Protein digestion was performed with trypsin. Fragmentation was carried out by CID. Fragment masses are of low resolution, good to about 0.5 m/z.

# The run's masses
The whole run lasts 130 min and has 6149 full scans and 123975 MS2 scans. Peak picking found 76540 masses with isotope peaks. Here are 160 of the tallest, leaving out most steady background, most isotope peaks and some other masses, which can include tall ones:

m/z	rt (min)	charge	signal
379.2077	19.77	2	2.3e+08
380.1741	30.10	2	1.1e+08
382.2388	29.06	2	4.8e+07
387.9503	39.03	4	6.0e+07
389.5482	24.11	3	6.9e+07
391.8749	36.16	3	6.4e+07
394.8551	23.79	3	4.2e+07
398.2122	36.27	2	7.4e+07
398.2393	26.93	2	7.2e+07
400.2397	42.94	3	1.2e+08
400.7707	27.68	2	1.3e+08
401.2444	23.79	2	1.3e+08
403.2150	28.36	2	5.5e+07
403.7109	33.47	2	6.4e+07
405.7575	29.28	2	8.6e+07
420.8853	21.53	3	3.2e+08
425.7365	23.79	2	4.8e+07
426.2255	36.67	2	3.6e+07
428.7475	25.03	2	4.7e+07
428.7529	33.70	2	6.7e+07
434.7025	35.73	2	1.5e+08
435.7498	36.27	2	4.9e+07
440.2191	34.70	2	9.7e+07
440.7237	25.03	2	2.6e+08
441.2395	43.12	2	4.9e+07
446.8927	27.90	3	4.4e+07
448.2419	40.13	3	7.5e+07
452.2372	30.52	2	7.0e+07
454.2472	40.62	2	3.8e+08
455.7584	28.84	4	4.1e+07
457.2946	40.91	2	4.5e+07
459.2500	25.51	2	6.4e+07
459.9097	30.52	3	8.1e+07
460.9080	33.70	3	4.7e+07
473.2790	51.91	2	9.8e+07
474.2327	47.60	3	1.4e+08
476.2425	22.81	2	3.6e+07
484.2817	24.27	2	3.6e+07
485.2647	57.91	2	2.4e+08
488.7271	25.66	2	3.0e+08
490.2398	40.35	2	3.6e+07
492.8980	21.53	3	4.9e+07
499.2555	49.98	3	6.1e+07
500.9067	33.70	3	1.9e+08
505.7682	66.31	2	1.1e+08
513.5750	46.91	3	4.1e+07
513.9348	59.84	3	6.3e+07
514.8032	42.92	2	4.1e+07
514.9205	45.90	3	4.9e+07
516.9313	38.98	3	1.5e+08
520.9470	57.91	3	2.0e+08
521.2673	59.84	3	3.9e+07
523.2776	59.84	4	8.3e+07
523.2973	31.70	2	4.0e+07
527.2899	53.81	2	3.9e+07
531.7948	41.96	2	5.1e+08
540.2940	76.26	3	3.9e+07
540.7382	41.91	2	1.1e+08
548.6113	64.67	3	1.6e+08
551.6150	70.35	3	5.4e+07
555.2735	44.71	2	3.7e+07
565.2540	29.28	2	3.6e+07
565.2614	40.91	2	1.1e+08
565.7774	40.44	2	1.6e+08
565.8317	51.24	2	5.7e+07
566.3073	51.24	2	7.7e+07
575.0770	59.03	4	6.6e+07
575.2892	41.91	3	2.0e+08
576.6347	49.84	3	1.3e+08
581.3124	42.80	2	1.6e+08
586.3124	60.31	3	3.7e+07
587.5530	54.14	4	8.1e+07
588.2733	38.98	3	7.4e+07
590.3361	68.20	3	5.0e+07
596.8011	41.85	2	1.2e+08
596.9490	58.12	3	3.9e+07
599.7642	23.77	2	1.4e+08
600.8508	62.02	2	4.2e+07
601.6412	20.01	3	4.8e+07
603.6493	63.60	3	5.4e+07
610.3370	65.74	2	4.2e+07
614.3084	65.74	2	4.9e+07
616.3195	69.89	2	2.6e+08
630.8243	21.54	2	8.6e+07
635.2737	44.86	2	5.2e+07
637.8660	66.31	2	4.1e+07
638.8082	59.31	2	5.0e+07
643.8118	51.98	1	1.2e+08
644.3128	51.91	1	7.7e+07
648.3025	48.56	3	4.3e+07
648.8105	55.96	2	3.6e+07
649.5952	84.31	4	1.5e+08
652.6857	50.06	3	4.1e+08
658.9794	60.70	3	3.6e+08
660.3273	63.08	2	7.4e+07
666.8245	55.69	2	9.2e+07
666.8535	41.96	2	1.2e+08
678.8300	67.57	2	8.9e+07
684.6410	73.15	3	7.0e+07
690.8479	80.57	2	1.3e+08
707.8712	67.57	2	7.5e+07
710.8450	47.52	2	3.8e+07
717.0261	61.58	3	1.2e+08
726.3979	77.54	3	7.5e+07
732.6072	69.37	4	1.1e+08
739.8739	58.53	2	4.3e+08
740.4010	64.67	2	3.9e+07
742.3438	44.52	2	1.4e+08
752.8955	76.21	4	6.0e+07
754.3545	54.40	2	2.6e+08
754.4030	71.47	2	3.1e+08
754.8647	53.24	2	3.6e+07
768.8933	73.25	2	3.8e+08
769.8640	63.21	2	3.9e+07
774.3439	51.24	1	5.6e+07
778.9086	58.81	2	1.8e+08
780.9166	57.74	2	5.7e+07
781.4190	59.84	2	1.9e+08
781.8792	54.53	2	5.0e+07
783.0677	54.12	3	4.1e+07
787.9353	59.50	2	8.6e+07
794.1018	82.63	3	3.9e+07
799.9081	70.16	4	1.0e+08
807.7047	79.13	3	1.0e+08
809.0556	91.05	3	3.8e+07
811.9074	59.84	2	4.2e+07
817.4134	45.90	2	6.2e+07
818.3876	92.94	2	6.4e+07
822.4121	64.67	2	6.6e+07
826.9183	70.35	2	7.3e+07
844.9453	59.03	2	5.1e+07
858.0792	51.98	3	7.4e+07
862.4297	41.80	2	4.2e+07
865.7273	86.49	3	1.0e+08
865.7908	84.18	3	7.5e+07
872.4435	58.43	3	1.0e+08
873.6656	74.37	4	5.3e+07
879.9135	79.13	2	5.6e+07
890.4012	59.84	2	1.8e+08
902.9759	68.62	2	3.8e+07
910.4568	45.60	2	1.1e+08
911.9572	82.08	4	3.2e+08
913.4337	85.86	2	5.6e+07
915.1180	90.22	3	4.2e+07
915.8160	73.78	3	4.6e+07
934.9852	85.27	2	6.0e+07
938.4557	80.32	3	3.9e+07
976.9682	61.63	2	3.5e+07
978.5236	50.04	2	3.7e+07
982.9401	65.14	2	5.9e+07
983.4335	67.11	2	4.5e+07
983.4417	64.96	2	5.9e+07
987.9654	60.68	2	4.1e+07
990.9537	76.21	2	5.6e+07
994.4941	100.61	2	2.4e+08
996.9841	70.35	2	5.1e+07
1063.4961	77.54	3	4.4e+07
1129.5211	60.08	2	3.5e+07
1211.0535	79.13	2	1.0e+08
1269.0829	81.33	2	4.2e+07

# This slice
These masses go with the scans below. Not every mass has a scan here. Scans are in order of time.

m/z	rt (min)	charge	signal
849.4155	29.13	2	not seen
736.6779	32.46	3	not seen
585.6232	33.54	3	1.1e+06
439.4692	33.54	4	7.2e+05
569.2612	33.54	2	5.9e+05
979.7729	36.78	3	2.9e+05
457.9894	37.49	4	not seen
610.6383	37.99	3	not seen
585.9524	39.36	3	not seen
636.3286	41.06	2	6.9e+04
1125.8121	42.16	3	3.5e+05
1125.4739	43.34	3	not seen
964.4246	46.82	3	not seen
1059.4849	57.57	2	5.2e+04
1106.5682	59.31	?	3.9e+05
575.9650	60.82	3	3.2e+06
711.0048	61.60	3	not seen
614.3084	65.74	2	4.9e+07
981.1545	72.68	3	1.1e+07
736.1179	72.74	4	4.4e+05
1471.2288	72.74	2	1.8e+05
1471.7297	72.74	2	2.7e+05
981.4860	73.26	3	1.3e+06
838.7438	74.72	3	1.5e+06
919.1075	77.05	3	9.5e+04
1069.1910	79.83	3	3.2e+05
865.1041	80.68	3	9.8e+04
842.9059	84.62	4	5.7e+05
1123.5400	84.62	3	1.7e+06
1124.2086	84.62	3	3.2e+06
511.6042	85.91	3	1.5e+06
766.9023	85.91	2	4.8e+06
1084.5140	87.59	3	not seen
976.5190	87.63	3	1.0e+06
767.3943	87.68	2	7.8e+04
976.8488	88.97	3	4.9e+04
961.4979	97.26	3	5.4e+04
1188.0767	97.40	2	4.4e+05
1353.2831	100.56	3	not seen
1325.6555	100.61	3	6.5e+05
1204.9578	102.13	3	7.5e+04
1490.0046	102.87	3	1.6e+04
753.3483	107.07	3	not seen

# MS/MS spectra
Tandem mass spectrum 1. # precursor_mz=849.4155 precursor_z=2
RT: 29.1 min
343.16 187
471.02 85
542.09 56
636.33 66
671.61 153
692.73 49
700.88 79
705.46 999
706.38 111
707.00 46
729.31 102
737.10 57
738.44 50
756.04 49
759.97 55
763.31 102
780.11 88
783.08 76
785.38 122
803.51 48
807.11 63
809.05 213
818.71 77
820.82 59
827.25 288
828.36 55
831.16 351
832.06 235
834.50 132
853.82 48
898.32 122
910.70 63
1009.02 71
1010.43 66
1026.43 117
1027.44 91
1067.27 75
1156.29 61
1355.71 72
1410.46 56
Proposed peptide: EGTPGGTAQAGVEAQPAR at M+1
P(correct): 65%
Other candidates: EGTPGGTAQ(deam)AGVEAQPAR [15%]
Either deamidation, or the instrument picked a heavier isotope.
Fragment annotation (best match): y(3) 343.16 | y(5) 542.09 | y(8) 827.25 | y(9) 898.32 | y(15)++ 705.46 | y(16)++ 756.04 | y(4) or a(6) 471.02 | y(10) or b(12) 1026.43 | y(8) isotope 828.36

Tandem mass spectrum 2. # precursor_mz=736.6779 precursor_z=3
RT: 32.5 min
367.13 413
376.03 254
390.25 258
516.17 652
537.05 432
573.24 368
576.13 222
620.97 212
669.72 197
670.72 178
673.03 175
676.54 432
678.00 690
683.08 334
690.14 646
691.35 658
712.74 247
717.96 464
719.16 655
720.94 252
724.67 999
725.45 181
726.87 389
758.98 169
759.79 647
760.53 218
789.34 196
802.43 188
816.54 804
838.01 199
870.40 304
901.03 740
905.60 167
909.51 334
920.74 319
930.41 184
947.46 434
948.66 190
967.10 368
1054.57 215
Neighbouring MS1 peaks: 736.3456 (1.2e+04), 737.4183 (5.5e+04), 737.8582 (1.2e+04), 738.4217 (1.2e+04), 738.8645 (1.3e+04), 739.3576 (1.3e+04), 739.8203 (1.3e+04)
Proposed peptide: AIEPQKEEADENYNSVNTR at M+1
P(correct): 40%
Fragment annotation: y(3) 390.25 | y(5) 576.13 | y(6) 690.14 | y(8) 967.10 | y(16)++ 947.46 | y(18)+++ 712.74 | b(11)++ 620.97 | b(12)++ 678.00 | b(13)++ 759.79 | b(14)++ 816.54 | b(16)++ 909.51

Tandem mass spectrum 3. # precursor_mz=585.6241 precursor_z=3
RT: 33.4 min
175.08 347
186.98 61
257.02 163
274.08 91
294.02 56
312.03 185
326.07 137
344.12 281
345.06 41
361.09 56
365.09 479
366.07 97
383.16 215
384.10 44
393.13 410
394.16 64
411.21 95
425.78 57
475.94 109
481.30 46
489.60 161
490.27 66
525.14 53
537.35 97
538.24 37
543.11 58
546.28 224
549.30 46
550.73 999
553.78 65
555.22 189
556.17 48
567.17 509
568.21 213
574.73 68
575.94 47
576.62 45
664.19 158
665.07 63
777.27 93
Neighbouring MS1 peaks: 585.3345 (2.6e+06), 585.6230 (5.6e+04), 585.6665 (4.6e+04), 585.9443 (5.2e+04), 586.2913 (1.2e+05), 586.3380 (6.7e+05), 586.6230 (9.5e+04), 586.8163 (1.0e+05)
Proposed peptide: LYHHNNAQLGMAVMR
P(correct): 99%
Fragment annotation: y(1) 175.08 | y(4) 475.94 | y(6) 664.19 | y(7) 777.27 | b(7)++ 425.78 | b(8)++ 489.60 | b(10)++ 574.73 | b(9)-H2O++ or y(10)-NH3++ 537.35 | b(9)++ or y(10)++ 546.28

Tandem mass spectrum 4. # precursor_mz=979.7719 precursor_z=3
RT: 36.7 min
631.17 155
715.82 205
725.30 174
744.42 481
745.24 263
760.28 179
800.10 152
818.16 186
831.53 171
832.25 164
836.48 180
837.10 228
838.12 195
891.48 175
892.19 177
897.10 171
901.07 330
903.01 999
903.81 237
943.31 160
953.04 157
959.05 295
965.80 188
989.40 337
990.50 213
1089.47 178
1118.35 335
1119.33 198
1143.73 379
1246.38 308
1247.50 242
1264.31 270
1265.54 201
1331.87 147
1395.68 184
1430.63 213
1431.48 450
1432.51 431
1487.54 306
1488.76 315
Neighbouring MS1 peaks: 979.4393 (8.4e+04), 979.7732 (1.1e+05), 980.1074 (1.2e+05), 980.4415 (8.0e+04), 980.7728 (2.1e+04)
Proposed peptide: ETPWHGQGQDQGQGPSQESAAEQGAVEK at M+1
P(correct): 80%
Fragment annotation: y(6) 631.17 | y(7) 760.28 | y(8) 831.53 | y(10) 989.40 | y(11) 1118.35 | y(12) 1246.38 | y(14) 1430.63 | y(14)++ 715.82 | y(15) 1487.54 | y(15)++ 744.42 | y(18)++ 901.07 | y(23)++ 1143.73 | y(26)+++ 903.01 | b(11) 1264.31 | b(13)++ 725.30 | b(27)++ 1395.68 | b(7)-H2O 818.16 | b(13)-H2O 1431.48 | y(10) isotope 990.50 | y(12) isotope 1247.50 | b(13)-H2O isotope 1432.51

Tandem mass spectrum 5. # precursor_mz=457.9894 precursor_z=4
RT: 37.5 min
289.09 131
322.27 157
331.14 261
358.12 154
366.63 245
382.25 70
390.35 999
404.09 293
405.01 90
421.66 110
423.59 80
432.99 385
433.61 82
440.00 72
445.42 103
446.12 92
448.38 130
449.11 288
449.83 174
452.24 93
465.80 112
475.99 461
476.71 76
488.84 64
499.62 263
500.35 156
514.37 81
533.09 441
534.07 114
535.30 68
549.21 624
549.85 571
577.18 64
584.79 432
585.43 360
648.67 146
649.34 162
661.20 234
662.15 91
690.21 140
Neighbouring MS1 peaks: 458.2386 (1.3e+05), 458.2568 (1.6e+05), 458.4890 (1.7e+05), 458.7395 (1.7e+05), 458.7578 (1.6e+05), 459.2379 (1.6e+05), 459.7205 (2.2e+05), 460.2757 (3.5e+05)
Proposed peptide: RHILIYSDVAQEDGGR
P(correct): 90%
Fragment annotation: y(3) 289.09 | y(4) 404.09 | y(5) 533.09 | y(6) 661.20 | b(8)++ 499.62 | b(9)++ 549.21 | b(10)++ 584.79 | b(10)+++ 390.35 | b(11)+++ 432.99 | b(12)+++ 475.99 | y(7)++ or b(9)+++ 366.63 | y(4) isotope 405.01 | y(5) isotope 534.07 | y(6) isotope 662.15

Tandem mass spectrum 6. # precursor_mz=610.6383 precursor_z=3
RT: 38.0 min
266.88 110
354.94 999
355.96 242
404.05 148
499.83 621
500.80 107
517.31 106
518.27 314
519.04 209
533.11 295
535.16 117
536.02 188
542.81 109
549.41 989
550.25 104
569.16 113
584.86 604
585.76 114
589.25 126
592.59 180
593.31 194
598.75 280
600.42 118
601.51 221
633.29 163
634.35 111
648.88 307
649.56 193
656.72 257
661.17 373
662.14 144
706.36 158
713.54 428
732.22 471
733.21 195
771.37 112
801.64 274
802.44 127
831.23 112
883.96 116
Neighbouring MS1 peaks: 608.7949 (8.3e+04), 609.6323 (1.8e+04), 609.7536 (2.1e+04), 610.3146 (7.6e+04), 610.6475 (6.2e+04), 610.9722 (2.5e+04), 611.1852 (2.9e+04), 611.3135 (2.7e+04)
Proposed peptide: RHILIYSDVAQEDGGR at M+1
P(correct): 75%
Other candidates: RHILIYSDVAQ(deam)EDGGR [15%]
Fragment annotation (best match): y(4) 404.05 | y(5) 533.11 | y(6) 661.17 | y(7) 732.22 | y(8) 831.23 | y(10)++ 517.31 | y(11)++ 598.75 | b(5) 633.29 | b(8)++ 499.83 | b(9)++ 549.41 | b(10)++ 584.86 | b(11)++ 648.88 | b(12)++ 713.54 | y(6) isotope 662.14 | y(7) isotope 733.21

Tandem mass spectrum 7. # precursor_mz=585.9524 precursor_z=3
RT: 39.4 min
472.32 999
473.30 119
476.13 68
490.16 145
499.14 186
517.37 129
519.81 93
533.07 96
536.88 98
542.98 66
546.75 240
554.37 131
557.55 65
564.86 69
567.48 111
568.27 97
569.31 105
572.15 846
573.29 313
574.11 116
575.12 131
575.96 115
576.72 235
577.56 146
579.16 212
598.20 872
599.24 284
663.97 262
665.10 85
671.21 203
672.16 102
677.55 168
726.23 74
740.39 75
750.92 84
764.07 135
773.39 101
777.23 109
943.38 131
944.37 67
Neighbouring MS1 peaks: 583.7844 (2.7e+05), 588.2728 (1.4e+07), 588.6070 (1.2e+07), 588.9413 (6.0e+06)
Proposed peptide: LYHHN(deam)NAQLGMAVMR
P(correct): 55%
Other candidates: LYHHNN(deam)AQLGMAVMR [10%]; LYHHNNAQ(deam)LGMAVMR [10%]
The doubt is over which residue is modified.
Fragment annotation (best match): y(4) 476.13 | y(7) 777.23 | y(13)++ 740.39 | b(8)++ 490.16 | b(9)++ 546.75 | b(13)++ 726.23

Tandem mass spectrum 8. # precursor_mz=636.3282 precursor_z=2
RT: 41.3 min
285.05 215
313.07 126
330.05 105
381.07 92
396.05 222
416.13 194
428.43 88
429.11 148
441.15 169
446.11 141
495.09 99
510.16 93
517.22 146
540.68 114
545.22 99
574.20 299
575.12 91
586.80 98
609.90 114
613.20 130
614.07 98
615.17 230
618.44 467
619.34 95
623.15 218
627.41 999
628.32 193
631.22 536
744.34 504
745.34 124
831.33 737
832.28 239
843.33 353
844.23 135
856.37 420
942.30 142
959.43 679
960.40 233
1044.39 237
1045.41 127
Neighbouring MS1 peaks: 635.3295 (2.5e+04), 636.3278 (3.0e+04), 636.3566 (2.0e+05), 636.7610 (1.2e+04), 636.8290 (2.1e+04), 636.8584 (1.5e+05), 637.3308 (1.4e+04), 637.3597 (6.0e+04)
Proposed peptide: none found

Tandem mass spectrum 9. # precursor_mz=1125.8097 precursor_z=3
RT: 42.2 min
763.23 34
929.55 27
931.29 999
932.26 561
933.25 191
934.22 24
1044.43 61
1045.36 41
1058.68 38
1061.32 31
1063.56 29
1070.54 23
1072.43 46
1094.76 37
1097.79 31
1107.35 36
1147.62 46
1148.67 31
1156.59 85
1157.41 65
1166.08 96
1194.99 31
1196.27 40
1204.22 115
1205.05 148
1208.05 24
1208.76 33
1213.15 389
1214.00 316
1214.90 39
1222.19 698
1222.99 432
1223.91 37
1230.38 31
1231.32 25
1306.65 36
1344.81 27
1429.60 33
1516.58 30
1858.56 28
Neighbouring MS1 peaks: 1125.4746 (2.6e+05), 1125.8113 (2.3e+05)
Proposed peptide: EAEGEGN(deam)TGSDHQSTELDGTQDAIPAGDESEAR at M+1
P(correct): 55%
Other candidates: EAEGEGNTGSDHQ(deam)STELDGTQDAIPAGDESEAR at M+1 [5%]
Fragment annotation (best match): y(7) 763.23 | y(9) 931.29 | y(10) 1044.43 | y(12) 1230.38 | y(15) 1516.58 | b(18) 1858.56 | b(23)++ 1166.08 | b(26)++ 1306.65 | y(9) isotope 932.26 | y(10) isotope 1045.36 | y(12) isotope 1231.32

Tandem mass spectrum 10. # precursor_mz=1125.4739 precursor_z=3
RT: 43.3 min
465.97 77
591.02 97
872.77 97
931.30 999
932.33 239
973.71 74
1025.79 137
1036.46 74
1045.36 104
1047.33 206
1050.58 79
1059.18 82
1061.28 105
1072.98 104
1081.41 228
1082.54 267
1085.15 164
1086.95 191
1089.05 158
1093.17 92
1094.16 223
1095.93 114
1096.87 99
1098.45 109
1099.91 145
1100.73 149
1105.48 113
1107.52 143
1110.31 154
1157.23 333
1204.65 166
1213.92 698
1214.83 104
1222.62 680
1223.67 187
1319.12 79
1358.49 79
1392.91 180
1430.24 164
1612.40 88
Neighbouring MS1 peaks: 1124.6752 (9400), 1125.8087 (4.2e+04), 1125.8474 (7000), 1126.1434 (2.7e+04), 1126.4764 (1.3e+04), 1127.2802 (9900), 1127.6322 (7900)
Proposed peptide: EAEGEGNTGSDHQ(deam)STELDGTQDAIPAGDESEAR
P(correct): 45%
Other candidates: EAEGEGN(deam)TGSDHQSTELDGTQDAIPAGDESEAR [25%]; EAEGEGNTGSDHQSTELDGTQ(deam)DAIPAGDESEAR [5%]
The doubt is over which residue is modified.
Fragment annotation (best match): y(5) 591.02 | y(9) 931.30 | y(9)++ 465.97 | y(13) 1358.49 | y(21)++ 1095.93 | y(28)++ 1430.24 | y(32)+++ 1082.54 | b(11) 1047.33 | b(21)++ 1072.98 | b(24)++ 1222.62 | y(11)-NH3 1098.45 | y(21)-H2O++ 1086.95 | b(23)-H2O++ 1157.23 | y(17)++ or b(17)++ 872.77 | b(24)-H2O++ or b(24)-NH3++ 1213.92

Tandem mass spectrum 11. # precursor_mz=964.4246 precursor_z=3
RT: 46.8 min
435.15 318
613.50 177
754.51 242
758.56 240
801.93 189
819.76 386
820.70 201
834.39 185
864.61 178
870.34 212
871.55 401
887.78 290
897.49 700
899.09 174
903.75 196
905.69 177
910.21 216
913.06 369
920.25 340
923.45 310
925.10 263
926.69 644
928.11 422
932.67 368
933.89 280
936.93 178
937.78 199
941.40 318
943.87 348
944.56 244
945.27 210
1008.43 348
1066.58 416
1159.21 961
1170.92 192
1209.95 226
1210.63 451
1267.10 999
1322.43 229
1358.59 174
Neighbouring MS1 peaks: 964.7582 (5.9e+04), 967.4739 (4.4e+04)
Proposed peptide: NDQDTWDYTNPNLSGQGDPGSNPNKR at M+1
P(correct): 85%
Fragment annotation: y(8)++ 435.15 | y(16)++ 819.76 | y(19)++ 1008.43 | y(21)++ 1159.21 | y(22)++ 1209.95 | y(23)++ 1267.10 | y(24)+++ 887.78 | b(25)++ 1358.59 | y(7)-H2O 754.51

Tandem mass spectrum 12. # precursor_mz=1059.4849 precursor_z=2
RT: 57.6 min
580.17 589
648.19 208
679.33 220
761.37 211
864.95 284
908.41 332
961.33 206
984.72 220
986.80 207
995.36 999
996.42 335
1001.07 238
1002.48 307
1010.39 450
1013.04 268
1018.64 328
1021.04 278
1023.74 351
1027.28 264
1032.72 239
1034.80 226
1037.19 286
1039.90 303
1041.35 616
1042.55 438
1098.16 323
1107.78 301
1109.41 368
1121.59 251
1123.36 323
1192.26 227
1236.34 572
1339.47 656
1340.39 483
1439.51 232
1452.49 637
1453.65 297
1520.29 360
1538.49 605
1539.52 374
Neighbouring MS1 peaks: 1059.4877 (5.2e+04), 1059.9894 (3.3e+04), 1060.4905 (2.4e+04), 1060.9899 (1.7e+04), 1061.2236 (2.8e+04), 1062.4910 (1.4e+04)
Proposed peptide: AADSGTYICQLSNDVGTTSSK
P(correct): 90%
Fragment annotation: y(6) 580.17 | y(7) 679.33 | y(9) 908.41 | y(10) 995.36 | y(12) 1236.34 | y(13) 1339.47 | y(14) 1452.49 | y(20)++ 1023.74 | b(10) 1010.39 | b(11) 1123.36 | b(14) 1439.51 | b(15) 1538.49 | b(7)-H2O 648.19 | b(8)-H2O 761.37 | b(12)-H2O 1192.26 | y(10) isotope 996.42 | y(13) isotope 1340.39 | y(14) isotope 1453.65 | b(15) isotope 1539.52

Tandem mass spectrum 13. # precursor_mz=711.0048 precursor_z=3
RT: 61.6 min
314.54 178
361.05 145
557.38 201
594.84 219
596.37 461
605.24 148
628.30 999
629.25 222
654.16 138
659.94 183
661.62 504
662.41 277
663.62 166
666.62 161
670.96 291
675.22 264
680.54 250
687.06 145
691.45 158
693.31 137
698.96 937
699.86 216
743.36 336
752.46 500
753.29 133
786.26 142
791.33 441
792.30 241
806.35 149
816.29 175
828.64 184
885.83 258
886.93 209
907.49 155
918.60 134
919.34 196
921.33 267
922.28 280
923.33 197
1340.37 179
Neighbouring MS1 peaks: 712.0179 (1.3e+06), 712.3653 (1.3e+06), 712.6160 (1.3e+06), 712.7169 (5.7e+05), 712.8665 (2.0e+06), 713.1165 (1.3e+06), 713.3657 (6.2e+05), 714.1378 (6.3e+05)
Proposed peptide: LYANNVMSGGTTMYPGIADR
P(correct): 90%
Fragment annotation: y(3) 361.05 | y(6) 628.30 | y(6)++ 314.54 | y(7) 791.33 | y(8) 922.28 | b(6) 675.22 | b(7) 806.35 | b(12)++ 605.24 | b(13) 1340.37 | b(13)++ 670.96 | b(14)++ 752.46 | b(17)++ 885.83 | b(18)++ 921.33 | y(13)-H2O++ 654.16 | b(12)-H2O++ 596.37 | b(13)-H2O++ 661.62 | b(14)-H2O++ 743.36 | y(6) isotope 629.25 | y(7) isotope 792.30 | y(8) isotope 923.33

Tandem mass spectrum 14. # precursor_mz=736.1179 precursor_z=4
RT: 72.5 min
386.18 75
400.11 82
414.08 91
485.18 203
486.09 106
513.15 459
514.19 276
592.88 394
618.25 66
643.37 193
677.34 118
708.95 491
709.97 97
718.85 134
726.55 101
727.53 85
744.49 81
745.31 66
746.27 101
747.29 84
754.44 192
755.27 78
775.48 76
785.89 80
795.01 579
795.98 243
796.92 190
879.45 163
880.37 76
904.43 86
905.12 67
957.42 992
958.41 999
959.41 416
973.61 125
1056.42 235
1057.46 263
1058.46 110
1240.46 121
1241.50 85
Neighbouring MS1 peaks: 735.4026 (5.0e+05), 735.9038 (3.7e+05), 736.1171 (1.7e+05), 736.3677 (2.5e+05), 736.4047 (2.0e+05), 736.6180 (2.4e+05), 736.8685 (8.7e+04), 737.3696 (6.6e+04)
Proposed peptide: IVEYLQSYDEITAMTGDGVNDAPALKK
P(correct): 90%
Fragment annotation: y(12)++ 592.88 | y(13)++ 643.37 | y(14)++ 708.95 | y(15)++ 744.49 | y(16)++ 795.01 | y(19)++ 973.61 | y(22)+++ 775.48 | b(5) 618.25 | b(6) 746.27 | b(10) 1240.46 | b(11)++ 677.34 | b(15)++ 879.45 | y(16)-H2O++ 785.89 | b(13)-H2O++ 754.44 | b(10) isotope 1241.50

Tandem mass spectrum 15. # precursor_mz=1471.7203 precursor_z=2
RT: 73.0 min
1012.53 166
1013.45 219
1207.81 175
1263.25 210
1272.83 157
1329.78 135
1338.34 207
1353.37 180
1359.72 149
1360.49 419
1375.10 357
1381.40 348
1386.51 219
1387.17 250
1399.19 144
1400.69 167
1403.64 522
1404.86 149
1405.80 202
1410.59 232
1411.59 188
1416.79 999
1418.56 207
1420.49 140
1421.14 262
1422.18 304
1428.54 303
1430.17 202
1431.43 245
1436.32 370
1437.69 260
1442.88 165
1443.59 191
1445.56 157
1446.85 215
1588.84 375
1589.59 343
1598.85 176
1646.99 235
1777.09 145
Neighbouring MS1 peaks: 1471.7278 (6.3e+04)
Proposed peptide: IVEYLQ(deam)SYDEITAMTGDGVNDAPALKK
P(correct): 30%
Other candidates: IVEYLQSYDEITAMTGDGVNDAPALKK at M+1 [5%]
Fragment annotation (best match): y(10) 1012.53 | y(14) 1416.79 | y(16) 1588.84 | b(12)-H2O 1437.69

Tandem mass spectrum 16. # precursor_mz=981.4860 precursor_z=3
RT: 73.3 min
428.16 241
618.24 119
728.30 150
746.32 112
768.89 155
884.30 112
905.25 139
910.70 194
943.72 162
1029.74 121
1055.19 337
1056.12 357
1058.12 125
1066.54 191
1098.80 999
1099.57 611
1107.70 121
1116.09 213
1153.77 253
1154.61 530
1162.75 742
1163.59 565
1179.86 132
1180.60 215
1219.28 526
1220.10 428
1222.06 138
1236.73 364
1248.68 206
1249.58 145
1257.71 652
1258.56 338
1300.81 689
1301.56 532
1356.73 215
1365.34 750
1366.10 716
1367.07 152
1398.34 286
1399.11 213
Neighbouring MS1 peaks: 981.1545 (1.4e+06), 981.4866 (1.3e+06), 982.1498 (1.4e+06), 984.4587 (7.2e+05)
Proposed peptide: IVEYLQSYDEITAMTGDGVNDAPALKK at M+1
P(correct): 80%
Fragment annotation: y(20)++ 1055.19 | y(21)++ 1098.80 | y(22)++ 1162.75 | y(23)++ 1219.28 | y(24)++ 1300.81 | y(25)++ 1365.34 | y(25)+++ 910.70 | y(26)+++ 943.72 | b(5) 618.24 | b(6) 746.32 | b(26)++ 1398.34 | y(22)-H2O++ 1153.77 | b(6)-H2O 728.30

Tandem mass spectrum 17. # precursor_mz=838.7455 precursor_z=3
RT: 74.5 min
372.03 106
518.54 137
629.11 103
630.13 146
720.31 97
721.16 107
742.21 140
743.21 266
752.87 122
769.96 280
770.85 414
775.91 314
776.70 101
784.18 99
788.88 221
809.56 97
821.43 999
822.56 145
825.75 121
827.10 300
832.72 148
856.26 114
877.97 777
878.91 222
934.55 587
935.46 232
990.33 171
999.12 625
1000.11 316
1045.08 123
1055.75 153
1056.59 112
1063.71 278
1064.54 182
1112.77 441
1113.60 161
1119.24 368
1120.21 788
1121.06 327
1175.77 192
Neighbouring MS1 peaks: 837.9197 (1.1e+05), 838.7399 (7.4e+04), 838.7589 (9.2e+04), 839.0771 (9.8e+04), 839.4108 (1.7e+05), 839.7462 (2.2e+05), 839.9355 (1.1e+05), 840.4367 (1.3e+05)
Proposed peptide: VHATGYINTAFMSGGAESLLFGNR at M+1
P(correct): 15%
Other candidates: GYPAHTEEDKQIQTEAAQ(deam)LLTGL [10%]; GYPAHTEEDKQIQTEAAQLLTGL at M+1 [5%]
Fragment annotation (best match): y(10) 1063.71 | b(7)++ 372.03 | b(11) 1175.77 | parent-H2O+++ 832.72 | y(10) isotope 1064.54

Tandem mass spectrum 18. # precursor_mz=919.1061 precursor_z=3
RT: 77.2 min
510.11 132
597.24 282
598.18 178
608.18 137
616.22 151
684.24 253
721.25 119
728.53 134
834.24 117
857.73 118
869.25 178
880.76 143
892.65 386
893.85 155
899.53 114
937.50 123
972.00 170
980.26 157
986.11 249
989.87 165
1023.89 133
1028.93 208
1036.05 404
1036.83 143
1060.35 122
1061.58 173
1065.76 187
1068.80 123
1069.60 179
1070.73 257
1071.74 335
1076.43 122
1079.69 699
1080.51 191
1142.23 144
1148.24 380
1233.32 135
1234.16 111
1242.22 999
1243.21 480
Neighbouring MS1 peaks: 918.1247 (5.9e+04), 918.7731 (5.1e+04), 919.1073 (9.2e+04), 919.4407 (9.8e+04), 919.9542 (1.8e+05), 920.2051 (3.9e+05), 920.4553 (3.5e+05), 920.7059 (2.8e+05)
Proposed peptide: VSDDTVMHLATAEALMEAGQSPDLPR at M+1
P(correct): 25%
Fragment annotation: y(5) 597.24 | y(6) 684.24 | y(8) 869.25 | b(14)++ 721.25 | b(19)++ 972.00 | b(20)++ 1036.05 | b(21)++ 1079.69 | b(24)++ 1242.22

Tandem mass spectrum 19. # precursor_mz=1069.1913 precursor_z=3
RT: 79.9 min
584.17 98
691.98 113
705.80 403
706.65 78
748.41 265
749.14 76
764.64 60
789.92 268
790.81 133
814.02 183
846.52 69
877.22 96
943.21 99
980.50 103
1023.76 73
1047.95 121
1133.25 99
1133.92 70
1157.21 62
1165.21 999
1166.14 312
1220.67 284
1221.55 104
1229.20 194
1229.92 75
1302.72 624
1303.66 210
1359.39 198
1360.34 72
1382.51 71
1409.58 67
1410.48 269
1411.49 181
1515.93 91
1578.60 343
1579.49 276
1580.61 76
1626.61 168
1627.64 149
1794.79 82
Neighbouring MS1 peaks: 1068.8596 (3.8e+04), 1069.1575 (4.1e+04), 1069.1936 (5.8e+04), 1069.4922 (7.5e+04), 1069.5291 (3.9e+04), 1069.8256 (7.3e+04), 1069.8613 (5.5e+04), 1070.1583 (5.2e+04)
Proposed peptide: HLDTEVNEVYISLLPAPPDPEEEEEIAR at M+1
P(correct): 35%
Fragment annotation: y(12) 1410.48 | y(12)++ 705.80 | y(14) 1578.60 | y(14)++ 789.92 | y(15)++ 846.52 | y(20)++ 1133.92 | b(14) 1626.61 | b(14)++ 814.02 | b(16) 1794.79 | b(21)++ 1165.21 | b(22)++ 1229.92 | b(24)++ 1359.39 | b(27)++ 1515.93 | b(12)-H2O 1382.51 | b(13)-H2O++ 748.41 | y(12) isotope 1411.49 | y(14) isotope 1579.49 | b(14) isotope 1627.64

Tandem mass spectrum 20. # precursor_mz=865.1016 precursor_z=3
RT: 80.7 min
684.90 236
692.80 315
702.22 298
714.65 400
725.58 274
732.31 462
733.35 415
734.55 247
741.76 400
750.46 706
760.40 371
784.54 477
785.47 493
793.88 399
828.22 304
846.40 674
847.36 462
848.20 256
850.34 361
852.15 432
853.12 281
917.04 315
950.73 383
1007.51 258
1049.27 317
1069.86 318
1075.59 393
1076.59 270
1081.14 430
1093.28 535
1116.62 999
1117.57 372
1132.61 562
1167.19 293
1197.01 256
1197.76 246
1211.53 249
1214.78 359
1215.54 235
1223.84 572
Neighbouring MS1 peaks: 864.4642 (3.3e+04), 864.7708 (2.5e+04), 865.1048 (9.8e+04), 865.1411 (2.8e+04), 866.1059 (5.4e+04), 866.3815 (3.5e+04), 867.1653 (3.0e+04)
Proposed peptide: DGVLLRDDENLQMSFVDNVATLK at M+1
P(correct): 40%
Fragment annotation: y(7) 760.40 | b(12)++ 684.90 | b(13)++ 750.46 | b(14)++ 793.88 | b(16)++ 917.04 | b(19)++ 1081.14 | b(20)++ 1116.62 | b(21)++ 1167.19 | b(22)++ 1223.84

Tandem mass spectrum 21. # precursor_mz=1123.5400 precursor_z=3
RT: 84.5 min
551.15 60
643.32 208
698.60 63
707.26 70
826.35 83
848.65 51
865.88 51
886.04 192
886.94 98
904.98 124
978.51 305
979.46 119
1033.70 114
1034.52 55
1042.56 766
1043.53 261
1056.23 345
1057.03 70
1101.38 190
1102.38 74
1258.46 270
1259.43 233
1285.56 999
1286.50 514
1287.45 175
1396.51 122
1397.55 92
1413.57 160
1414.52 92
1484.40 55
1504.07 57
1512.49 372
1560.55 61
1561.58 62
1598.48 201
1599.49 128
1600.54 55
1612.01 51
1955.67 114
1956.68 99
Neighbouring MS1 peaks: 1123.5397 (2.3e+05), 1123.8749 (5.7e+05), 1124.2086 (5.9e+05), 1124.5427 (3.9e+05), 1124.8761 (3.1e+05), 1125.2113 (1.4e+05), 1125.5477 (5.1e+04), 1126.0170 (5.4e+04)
Proposed peptide: FILDGWHEMEPENPLFQPSPSMNNLVAQK
P(correct): 90%
Fragment annotation: y(10) 1101.38 | y(10)++ 551.15 | y(12) 1285.56 | y(12)++ 643.32 | y(13) 1413.57 | y(13)++ 707.26 | y(14) 1560.55 | y(16)++ 886.04 | y(19)++ 1056.23 | b(10) 1258.46 | b(12) 1484.40 | b(13) 1598.48 | b(14)++ 848.65 | b(15)++ 904.98 | b(16) 1955.67 | b(16)++ 978.51 | b(17)++ 1042.56 | b(26)++ 1512.49 | b(28)++ 1612.01 | y(13)-NH3 1396.51 | b(17)-H2O++ or b(17)-NH3++ 1033.70 | y(10) isotope 1102.38 | b(10) isotope 1259.43 | y(12) isotope 1286.50 | y(13)-NH3 isotope 1397.55 | y(13) isotope 1414.52 | y(14) isotope 1561.58 | b(13) isotope 1599.49 | b(16) isotope 1956.68

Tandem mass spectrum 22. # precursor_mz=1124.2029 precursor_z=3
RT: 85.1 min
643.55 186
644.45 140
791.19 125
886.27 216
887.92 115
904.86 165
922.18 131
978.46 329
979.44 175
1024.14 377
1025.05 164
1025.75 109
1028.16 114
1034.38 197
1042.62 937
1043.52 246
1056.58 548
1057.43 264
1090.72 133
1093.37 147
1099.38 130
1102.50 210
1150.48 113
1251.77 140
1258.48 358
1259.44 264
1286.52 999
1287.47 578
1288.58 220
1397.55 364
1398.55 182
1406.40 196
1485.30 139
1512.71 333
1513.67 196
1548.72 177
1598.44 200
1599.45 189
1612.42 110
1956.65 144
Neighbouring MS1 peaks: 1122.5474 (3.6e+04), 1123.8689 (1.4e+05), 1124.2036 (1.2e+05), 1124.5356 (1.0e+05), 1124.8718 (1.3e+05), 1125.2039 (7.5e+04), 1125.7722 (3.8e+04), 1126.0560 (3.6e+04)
Proposed peptide: FILDGWHEMEPENPLFQPSPSMN(deam)NLVAQK at M+1
P(correct): 90%
Fragment annotation: y(10) 1102.50 | y(12) 1286.52 | y(16)++ 886.27 | y(19)++ 1056.58 | b(10) 1258.48 | b(13) 1598.44 | b(15)++ 904.86 | b(16)++ 978.46 | b(17)++ 1042.62 | b(18)++ 1090.72 | b(24)++ 1406.40 | b(26)++ 1512.71 | b(28)++ 1612.42 | b(24)-H2O++ or y(13)-NH3 1397.55 | b(10) isotope 1259.44 | y(12) isotope 1287.47 | b(13) isotope 1599.45

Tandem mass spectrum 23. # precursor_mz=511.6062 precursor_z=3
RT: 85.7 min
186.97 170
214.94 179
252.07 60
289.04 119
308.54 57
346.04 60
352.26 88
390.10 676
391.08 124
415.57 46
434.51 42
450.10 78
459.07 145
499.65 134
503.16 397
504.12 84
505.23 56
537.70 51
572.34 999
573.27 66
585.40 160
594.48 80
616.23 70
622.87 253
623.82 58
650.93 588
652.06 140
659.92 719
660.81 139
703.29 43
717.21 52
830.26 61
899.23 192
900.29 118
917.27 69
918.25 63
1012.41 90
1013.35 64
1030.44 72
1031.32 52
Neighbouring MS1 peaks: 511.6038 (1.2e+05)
Proposed peptide: DVMLEELSLLTNR
P(correct): 99%
Fragment annotation: y(2) 289.04 | y(3) 390.10 | y(4) 503.16 | y(4)++ 252.07 | y(5) 616.23 | y(5)++ 308.54 | y(6) 703.29 | y(6)++ 352.26 | y(9)++ 537.70 | y(10)++ 594.48 | y(11)++ 659.92 | b(2) 214.94 | b(3) 346.04 | b(4) 459.07 | b(6) 717.21 | b(7) 830.26 | b(7)++ 415.57 | b(8) 917.27 | b(9) 1030.44 | b(10)++ 572.34 | b(11)++ 622.87 | y(10)-H2O++ 585.40 | y(11)-H2O++ 650.93 | b(8)-H2O 899.23 | b(8)-H2O++ 450.10 | b(9)-H2O 1012.41 | a(2) 186.97 | y(3) isotope 391.08 | y(4) isotope 504.12 | b(8)-H2O isotope 900.29 | b(9)-H2O isotope 1013.35 | b(9) isotope 1031.32

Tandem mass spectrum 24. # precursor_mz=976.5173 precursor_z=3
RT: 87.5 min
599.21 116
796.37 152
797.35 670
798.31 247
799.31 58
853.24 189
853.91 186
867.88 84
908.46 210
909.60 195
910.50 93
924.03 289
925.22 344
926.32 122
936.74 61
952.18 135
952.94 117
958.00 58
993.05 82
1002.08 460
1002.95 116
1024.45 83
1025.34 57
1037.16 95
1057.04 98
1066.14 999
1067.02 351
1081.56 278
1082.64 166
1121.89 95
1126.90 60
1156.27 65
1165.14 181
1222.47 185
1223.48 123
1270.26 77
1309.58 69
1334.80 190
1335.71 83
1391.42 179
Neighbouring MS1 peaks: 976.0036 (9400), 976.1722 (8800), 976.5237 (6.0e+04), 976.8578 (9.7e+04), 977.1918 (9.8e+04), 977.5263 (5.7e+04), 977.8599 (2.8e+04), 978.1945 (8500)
Proposed peptide: IHISDVMPTDLPGLEDLGVQPTPLELK
P(correct): 99%
Fragment annotation: y(5) 599.21 | y(7) 797.35 | y(8) 925.22 | y(9) 1024.45 | y(10) 1081.56 | y(12) 1309.58 | y(16)++ 853.24 | b(7) 796.37 | b(11) 1222.47 | b(16)++ 867.88 | b(17)++ 924.03 | b(18)++ 952.18 | b(19)++ 1002.08 | b(20)++ 1066.14 | b(22)++ 1165.14 | b(24)++ 1270.26 | b(25)++ 1334.80 | b(26)++ 1391.42 | y(8)-NH3 908.46 | b(19)-H2O++ 993.05 | b(20)-H2O++ 1057.04 | y(7) isotope 798.31 | y(8) isotope 926.32 | y(9) isotope 1025.34 | y(10) isotope 1082.64 | b(11) isotope 1223.48

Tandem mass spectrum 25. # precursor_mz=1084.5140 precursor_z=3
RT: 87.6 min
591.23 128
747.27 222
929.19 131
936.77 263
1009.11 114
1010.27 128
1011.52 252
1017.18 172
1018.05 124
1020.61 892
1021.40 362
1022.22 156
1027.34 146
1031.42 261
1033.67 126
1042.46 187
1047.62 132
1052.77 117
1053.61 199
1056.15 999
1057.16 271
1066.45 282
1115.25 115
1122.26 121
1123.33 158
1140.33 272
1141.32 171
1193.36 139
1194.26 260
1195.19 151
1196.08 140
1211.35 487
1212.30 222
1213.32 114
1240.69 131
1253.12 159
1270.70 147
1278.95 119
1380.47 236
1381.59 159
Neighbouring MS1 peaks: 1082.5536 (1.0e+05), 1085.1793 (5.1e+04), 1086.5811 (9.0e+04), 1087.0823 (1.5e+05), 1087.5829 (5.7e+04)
Proposed peptide: MNEDTGTDYLAPWQLAQVADGGGIGVVEESK at M+1
P(correct): 90%
Fragment annotation: y(5) 591.23 | y(7) 747.27 | y(11) 1031.42 | y(20)++ 1020.61 | y(21)++ 1056.15 | b(9) 1027.34 | b(10) 1140.33 | b(11) 1211.35 | b(19)++ 1052.77 | y(20)-H2O++ 1011.52 | b(9)-NH3 1010.27 | b(10)-H2O 1122.26 | b(10)-NH3 1123.33 | b(11)-H2O 1193.36 | y(23)++ or b(11)-NH3 1194.26 | b(10) isotope 1141.32 | b(11) isotope 1212.30

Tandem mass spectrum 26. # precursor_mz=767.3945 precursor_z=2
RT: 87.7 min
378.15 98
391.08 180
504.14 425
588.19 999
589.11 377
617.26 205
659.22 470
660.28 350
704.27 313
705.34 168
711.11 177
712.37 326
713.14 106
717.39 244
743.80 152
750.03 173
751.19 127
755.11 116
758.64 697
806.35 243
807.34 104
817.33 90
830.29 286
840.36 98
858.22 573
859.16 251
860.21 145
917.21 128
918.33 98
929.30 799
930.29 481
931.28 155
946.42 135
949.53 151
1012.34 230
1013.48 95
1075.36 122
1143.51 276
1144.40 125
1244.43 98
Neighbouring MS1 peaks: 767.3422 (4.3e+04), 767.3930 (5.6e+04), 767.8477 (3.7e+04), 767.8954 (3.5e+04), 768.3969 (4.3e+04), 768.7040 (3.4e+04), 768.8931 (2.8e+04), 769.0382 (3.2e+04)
Proposed peptide: DVMLEELSLLTN(deam)R
P(correct): 98%
Fragment annotation: y(3) 391.08 | y(4) 504.14 | y(5) 617.26 | y(6) 704.27 | y(7) 817.33 | y(8) 946.42 | y(9) 1075.36 | b(5) 588.19 | b(7) 830.29 | b(8) 917.21 | b(10) 1143.51 | b(11) 1244.43 | b(9)-H2O 1012.34 | parent-H2O++ 758.64 | b(5) isotope 589.11 | y(6) isotope 705.34 | b(9)-H2O isotope 1013.48 | b(10) isotope 1144.40

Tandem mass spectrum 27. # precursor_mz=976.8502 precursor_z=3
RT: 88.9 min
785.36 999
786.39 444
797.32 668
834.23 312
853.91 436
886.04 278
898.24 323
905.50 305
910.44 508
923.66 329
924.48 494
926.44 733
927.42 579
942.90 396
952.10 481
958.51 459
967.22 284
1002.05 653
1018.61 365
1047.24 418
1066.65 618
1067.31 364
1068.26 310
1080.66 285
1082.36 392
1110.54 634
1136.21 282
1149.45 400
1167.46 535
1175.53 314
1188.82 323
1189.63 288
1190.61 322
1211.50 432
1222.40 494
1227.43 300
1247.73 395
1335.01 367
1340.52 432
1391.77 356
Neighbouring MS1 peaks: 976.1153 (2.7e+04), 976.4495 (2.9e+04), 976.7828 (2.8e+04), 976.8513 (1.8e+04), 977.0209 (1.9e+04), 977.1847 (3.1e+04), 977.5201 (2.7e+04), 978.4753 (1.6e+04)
Against scan 24, this peptide measures about 1.00 Da heavier. Recurring here: that scan's b(11), b(19)++, b(25)++, b(26)++ and y(7).
Proposed peptide: IHISDVMPTDLPGLEDLGVQ(deam)PTPLELK
P(correct): 90%
Fragment annotation: y(7) 797.32 | y(8) 926.44 | y(10) 1082.36 | y(16)++ 853.91 | y(17)++ 910.44 | y(19)++ 1018.61 | y(20)++ 1067.31 | b(11) 1222.40 | b(19)++ 1002.05 | b(20)++ 1066.65 | b(25)++ 1335.01 | b(26)++ 1391.77

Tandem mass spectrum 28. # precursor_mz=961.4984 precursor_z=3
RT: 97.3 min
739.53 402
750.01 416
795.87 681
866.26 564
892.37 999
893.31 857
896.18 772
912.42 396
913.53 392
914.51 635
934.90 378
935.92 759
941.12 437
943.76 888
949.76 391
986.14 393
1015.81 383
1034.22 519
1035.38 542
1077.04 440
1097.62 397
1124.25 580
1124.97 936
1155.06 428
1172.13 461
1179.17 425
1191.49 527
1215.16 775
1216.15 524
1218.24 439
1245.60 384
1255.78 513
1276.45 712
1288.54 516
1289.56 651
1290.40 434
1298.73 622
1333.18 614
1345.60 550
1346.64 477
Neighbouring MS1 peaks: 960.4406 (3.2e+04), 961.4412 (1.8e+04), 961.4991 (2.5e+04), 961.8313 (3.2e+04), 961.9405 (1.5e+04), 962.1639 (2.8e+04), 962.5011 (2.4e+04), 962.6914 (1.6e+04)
Proposed peptide: AAYSFYN(deam)VHTQTPLLDLMSDALVLAK
P(correct): 25%
Other candidates: AAYSFYNVHTQ(deam)TPLLDLMSDALVLAK [20%]
The doubt is over which residue is modified.
Fragment annotation (best match): y(12) 1288.54 | y(14)++ 750.01 | y(21)++ 1172.13 | y(22)++ 1245.60 | y(23)++ 1289.56 | b(16)++ 912.42 | b(18)++ 1034.22 | b(24)++ 1333.18

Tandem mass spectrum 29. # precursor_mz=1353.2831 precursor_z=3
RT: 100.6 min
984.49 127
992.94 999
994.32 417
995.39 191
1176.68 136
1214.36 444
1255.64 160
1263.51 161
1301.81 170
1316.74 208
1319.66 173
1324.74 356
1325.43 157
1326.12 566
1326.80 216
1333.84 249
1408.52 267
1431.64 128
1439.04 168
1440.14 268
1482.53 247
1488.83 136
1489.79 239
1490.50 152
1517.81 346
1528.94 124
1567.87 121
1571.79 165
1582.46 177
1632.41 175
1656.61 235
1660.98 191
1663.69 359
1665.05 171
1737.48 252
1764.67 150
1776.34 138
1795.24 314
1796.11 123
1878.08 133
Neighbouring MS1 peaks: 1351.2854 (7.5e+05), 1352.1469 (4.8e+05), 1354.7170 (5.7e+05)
Proposed peptide: LNEIDFYEAFMEEPMTIPDKPNSEEEIVSFVEEH
P(correct): 90%
Fragment annotation: y(17)++ 992.94 | y(21)++ 1214.36 | y(24)++ 1408.52 | y(25)++ 1482.53 | y(26)++ 1517.81 | y(27)++ 1582.46 | y(28)++ 1663.69 | y(29)++ 1737.48 | y(30)++ 1795.24 | b(28)++ 1656.61

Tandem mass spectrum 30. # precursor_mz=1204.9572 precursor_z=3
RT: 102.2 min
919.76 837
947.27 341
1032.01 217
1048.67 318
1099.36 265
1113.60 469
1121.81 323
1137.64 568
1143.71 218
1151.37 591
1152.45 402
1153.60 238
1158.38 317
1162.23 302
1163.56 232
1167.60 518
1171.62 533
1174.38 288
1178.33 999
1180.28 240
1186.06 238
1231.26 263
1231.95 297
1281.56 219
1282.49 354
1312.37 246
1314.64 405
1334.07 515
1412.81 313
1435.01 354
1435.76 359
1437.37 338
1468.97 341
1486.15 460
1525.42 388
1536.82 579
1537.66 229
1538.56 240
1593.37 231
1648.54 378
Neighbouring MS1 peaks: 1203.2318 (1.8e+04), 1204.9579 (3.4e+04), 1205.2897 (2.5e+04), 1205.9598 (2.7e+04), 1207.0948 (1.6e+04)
Proposed peptide: KLDALTTGFGFPVGAATLADEVGVDVAQ(deam)HVAEDLGK
P(correct): 60%
Other candidates: KLDALTTGFGFPVGAATLADEVGVDVAQHVAEDLGK at M+1 [20%]
Either deamidation, or the instrument picked a heavier isotope.
Fragment annotation (best match): y(11) 1167.60 | y(12) 1282.49 | y(25)++ 1231.95 | y(27)++ 1334.07 | y(29)++ 1435.76 | y(30)++ 1486.15 | y(31)++ 1536.82 | y(32)++ 1593.37 | y(35)+++ 1162.23 | b(9) 947.27 | b(11) 1151.37 | b(33)++ 1648.54 | b(11) isotope 1152.45

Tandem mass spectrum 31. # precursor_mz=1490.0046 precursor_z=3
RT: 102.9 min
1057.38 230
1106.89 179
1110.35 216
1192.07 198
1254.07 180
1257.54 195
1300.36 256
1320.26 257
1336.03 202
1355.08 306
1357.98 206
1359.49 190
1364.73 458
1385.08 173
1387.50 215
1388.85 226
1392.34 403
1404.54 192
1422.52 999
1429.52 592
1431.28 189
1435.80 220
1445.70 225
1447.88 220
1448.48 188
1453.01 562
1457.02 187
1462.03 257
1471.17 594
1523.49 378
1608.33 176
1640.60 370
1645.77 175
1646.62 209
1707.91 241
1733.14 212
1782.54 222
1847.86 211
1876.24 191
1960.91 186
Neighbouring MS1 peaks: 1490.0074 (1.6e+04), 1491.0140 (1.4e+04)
Proposed peptide: unknown

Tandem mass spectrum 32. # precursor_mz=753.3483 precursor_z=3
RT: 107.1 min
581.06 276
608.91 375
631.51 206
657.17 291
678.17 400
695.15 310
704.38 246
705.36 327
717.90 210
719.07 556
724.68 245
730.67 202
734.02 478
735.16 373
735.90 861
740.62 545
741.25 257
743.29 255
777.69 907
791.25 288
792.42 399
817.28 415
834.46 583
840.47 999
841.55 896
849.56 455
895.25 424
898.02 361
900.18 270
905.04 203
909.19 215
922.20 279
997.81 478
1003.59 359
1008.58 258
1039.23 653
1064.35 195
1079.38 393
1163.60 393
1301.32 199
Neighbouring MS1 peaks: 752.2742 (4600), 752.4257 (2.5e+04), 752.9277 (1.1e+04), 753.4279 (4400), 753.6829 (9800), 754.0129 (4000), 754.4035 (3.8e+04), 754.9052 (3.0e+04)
Proposed peptide: YTPSGQSGAAASESLFISNHAY
P(correct): 75%
Fragment annotation: y(13)++ 705.36 | y(14)++ 740.62 | y(20)++ 997.81 | b(9) 849.56 | b(16)++ 777.69 | b(17)++ 834.46 | b(20)++ 1003.59 | b(21)++ 1039.23 | y(6) or b(15)++ 704.38

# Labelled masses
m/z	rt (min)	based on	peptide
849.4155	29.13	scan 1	EGTPGGTAQAGVEAQPAR at M+1 (uncertain)
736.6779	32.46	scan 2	AIEPQKEEADENYNSVNTR at M+1 (only a guess)
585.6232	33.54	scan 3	LYHHNNAQLGMAVMR
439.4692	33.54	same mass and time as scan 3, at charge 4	LYHHNNAQLGMAVMR
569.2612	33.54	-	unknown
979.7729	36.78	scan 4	ETPWHGQGQDQGQGPSQESAAEQGAVEK at M+1 (uncertain)
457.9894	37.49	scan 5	RHILIYSDVAQEDGGR
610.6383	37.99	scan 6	RHILIYSDVAQEDGGR at M+1 (modification uncertain)
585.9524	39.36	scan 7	LYHHN(deam)NAQLGMAVMR (uncertain)
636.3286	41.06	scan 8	unknown
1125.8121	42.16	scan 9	EAEGEGN(deam)TGSDHQSTELDGTQDAIPAGDESEAR at M+1 (uncertain)
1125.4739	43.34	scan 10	EAEGEGNTGSDHQ(deam)STELDGTQDAIPAGDESEAR (only a guess)
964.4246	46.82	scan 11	NDQDTWDYTNPNLSGQGDPGSNPNKR at M+1
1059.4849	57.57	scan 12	AADSGTYICQLSNDVGTTSSK
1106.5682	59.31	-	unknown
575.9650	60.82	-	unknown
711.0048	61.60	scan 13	LYANNVMSGGTTMYPGIADR
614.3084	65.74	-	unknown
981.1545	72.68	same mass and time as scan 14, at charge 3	IVEYLQSYDEITAMTGDGVNDAPALKK
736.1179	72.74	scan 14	IVEYLQSYDEITAMTGDGVNDAPALKK
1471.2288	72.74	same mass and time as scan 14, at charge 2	IVEYLQSYDEITAMTGDGVNDAPALKK
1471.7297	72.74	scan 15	IVEYLQ(deam)SYDEITAMTGDGVNDAPALKK (only a guess)
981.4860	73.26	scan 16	IVEYLQSYDEITAMTGDGVNDAPALKK at M+1 (uncertain)
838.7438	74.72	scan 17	VHATGYINTAFMSGGAESLLFGNR at M+1 (only a guess)
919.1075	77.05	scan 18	VSDDTVMHLATAEALMEAGQSPDLPR at M+1 (only a guess)
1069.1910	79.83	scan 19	HLDTEVNEVYISLLPAPPDPEEEEEIAR at M+1 (only a guess)
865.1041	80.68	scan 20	DGVLLRDDENLQMSFVDNVATLK at M+1 (only a guess)
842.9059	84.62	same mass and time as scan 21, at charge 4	FILDGWHEMEPENPLFQPSPSMNNLVAQK
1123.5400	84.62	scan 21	FILDGWHEMEPENPLFQPSPSMNNLVAQK
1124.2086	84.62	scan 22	FILDGWHEMEPENPLFQPSPSMN(deam)NLVAQK at M+1
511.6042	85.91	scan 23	DVMLEELSLLTNR
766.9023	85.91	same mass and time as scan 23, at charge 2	DVMLEELSLLTNR
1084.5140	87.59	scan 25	MNEDTGTDYLAPWQLAQVADGGGIGVVEESK at M+1
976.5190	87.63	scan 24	IHISDVMPTDLPGLEDLGVQPTPLELK
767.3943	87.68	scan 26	DVMLEELSLLTN(deam)R
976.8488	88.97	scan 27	IHISDVMPTDLPGLEDLGVQ(deam)PTPLELK
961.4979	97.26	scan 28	AAYSFYN(deam)VHTQTPLLDLMSDALVLAK (only a guess)
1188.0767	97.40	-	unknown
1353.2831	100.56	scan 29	LNEIDFYEAFMEEPMTIPDKPNSEEEIVSFVEEH
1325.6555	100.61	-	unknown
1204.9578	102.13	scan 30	KLDALTTGFGFPVGAATLADEVGVDVAQ(deam)HVAEDLGK (uncertain)
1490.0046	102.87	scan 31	unknown
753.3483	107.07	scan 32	YTPSGQSGAAASESLFISNHAY (uncertain)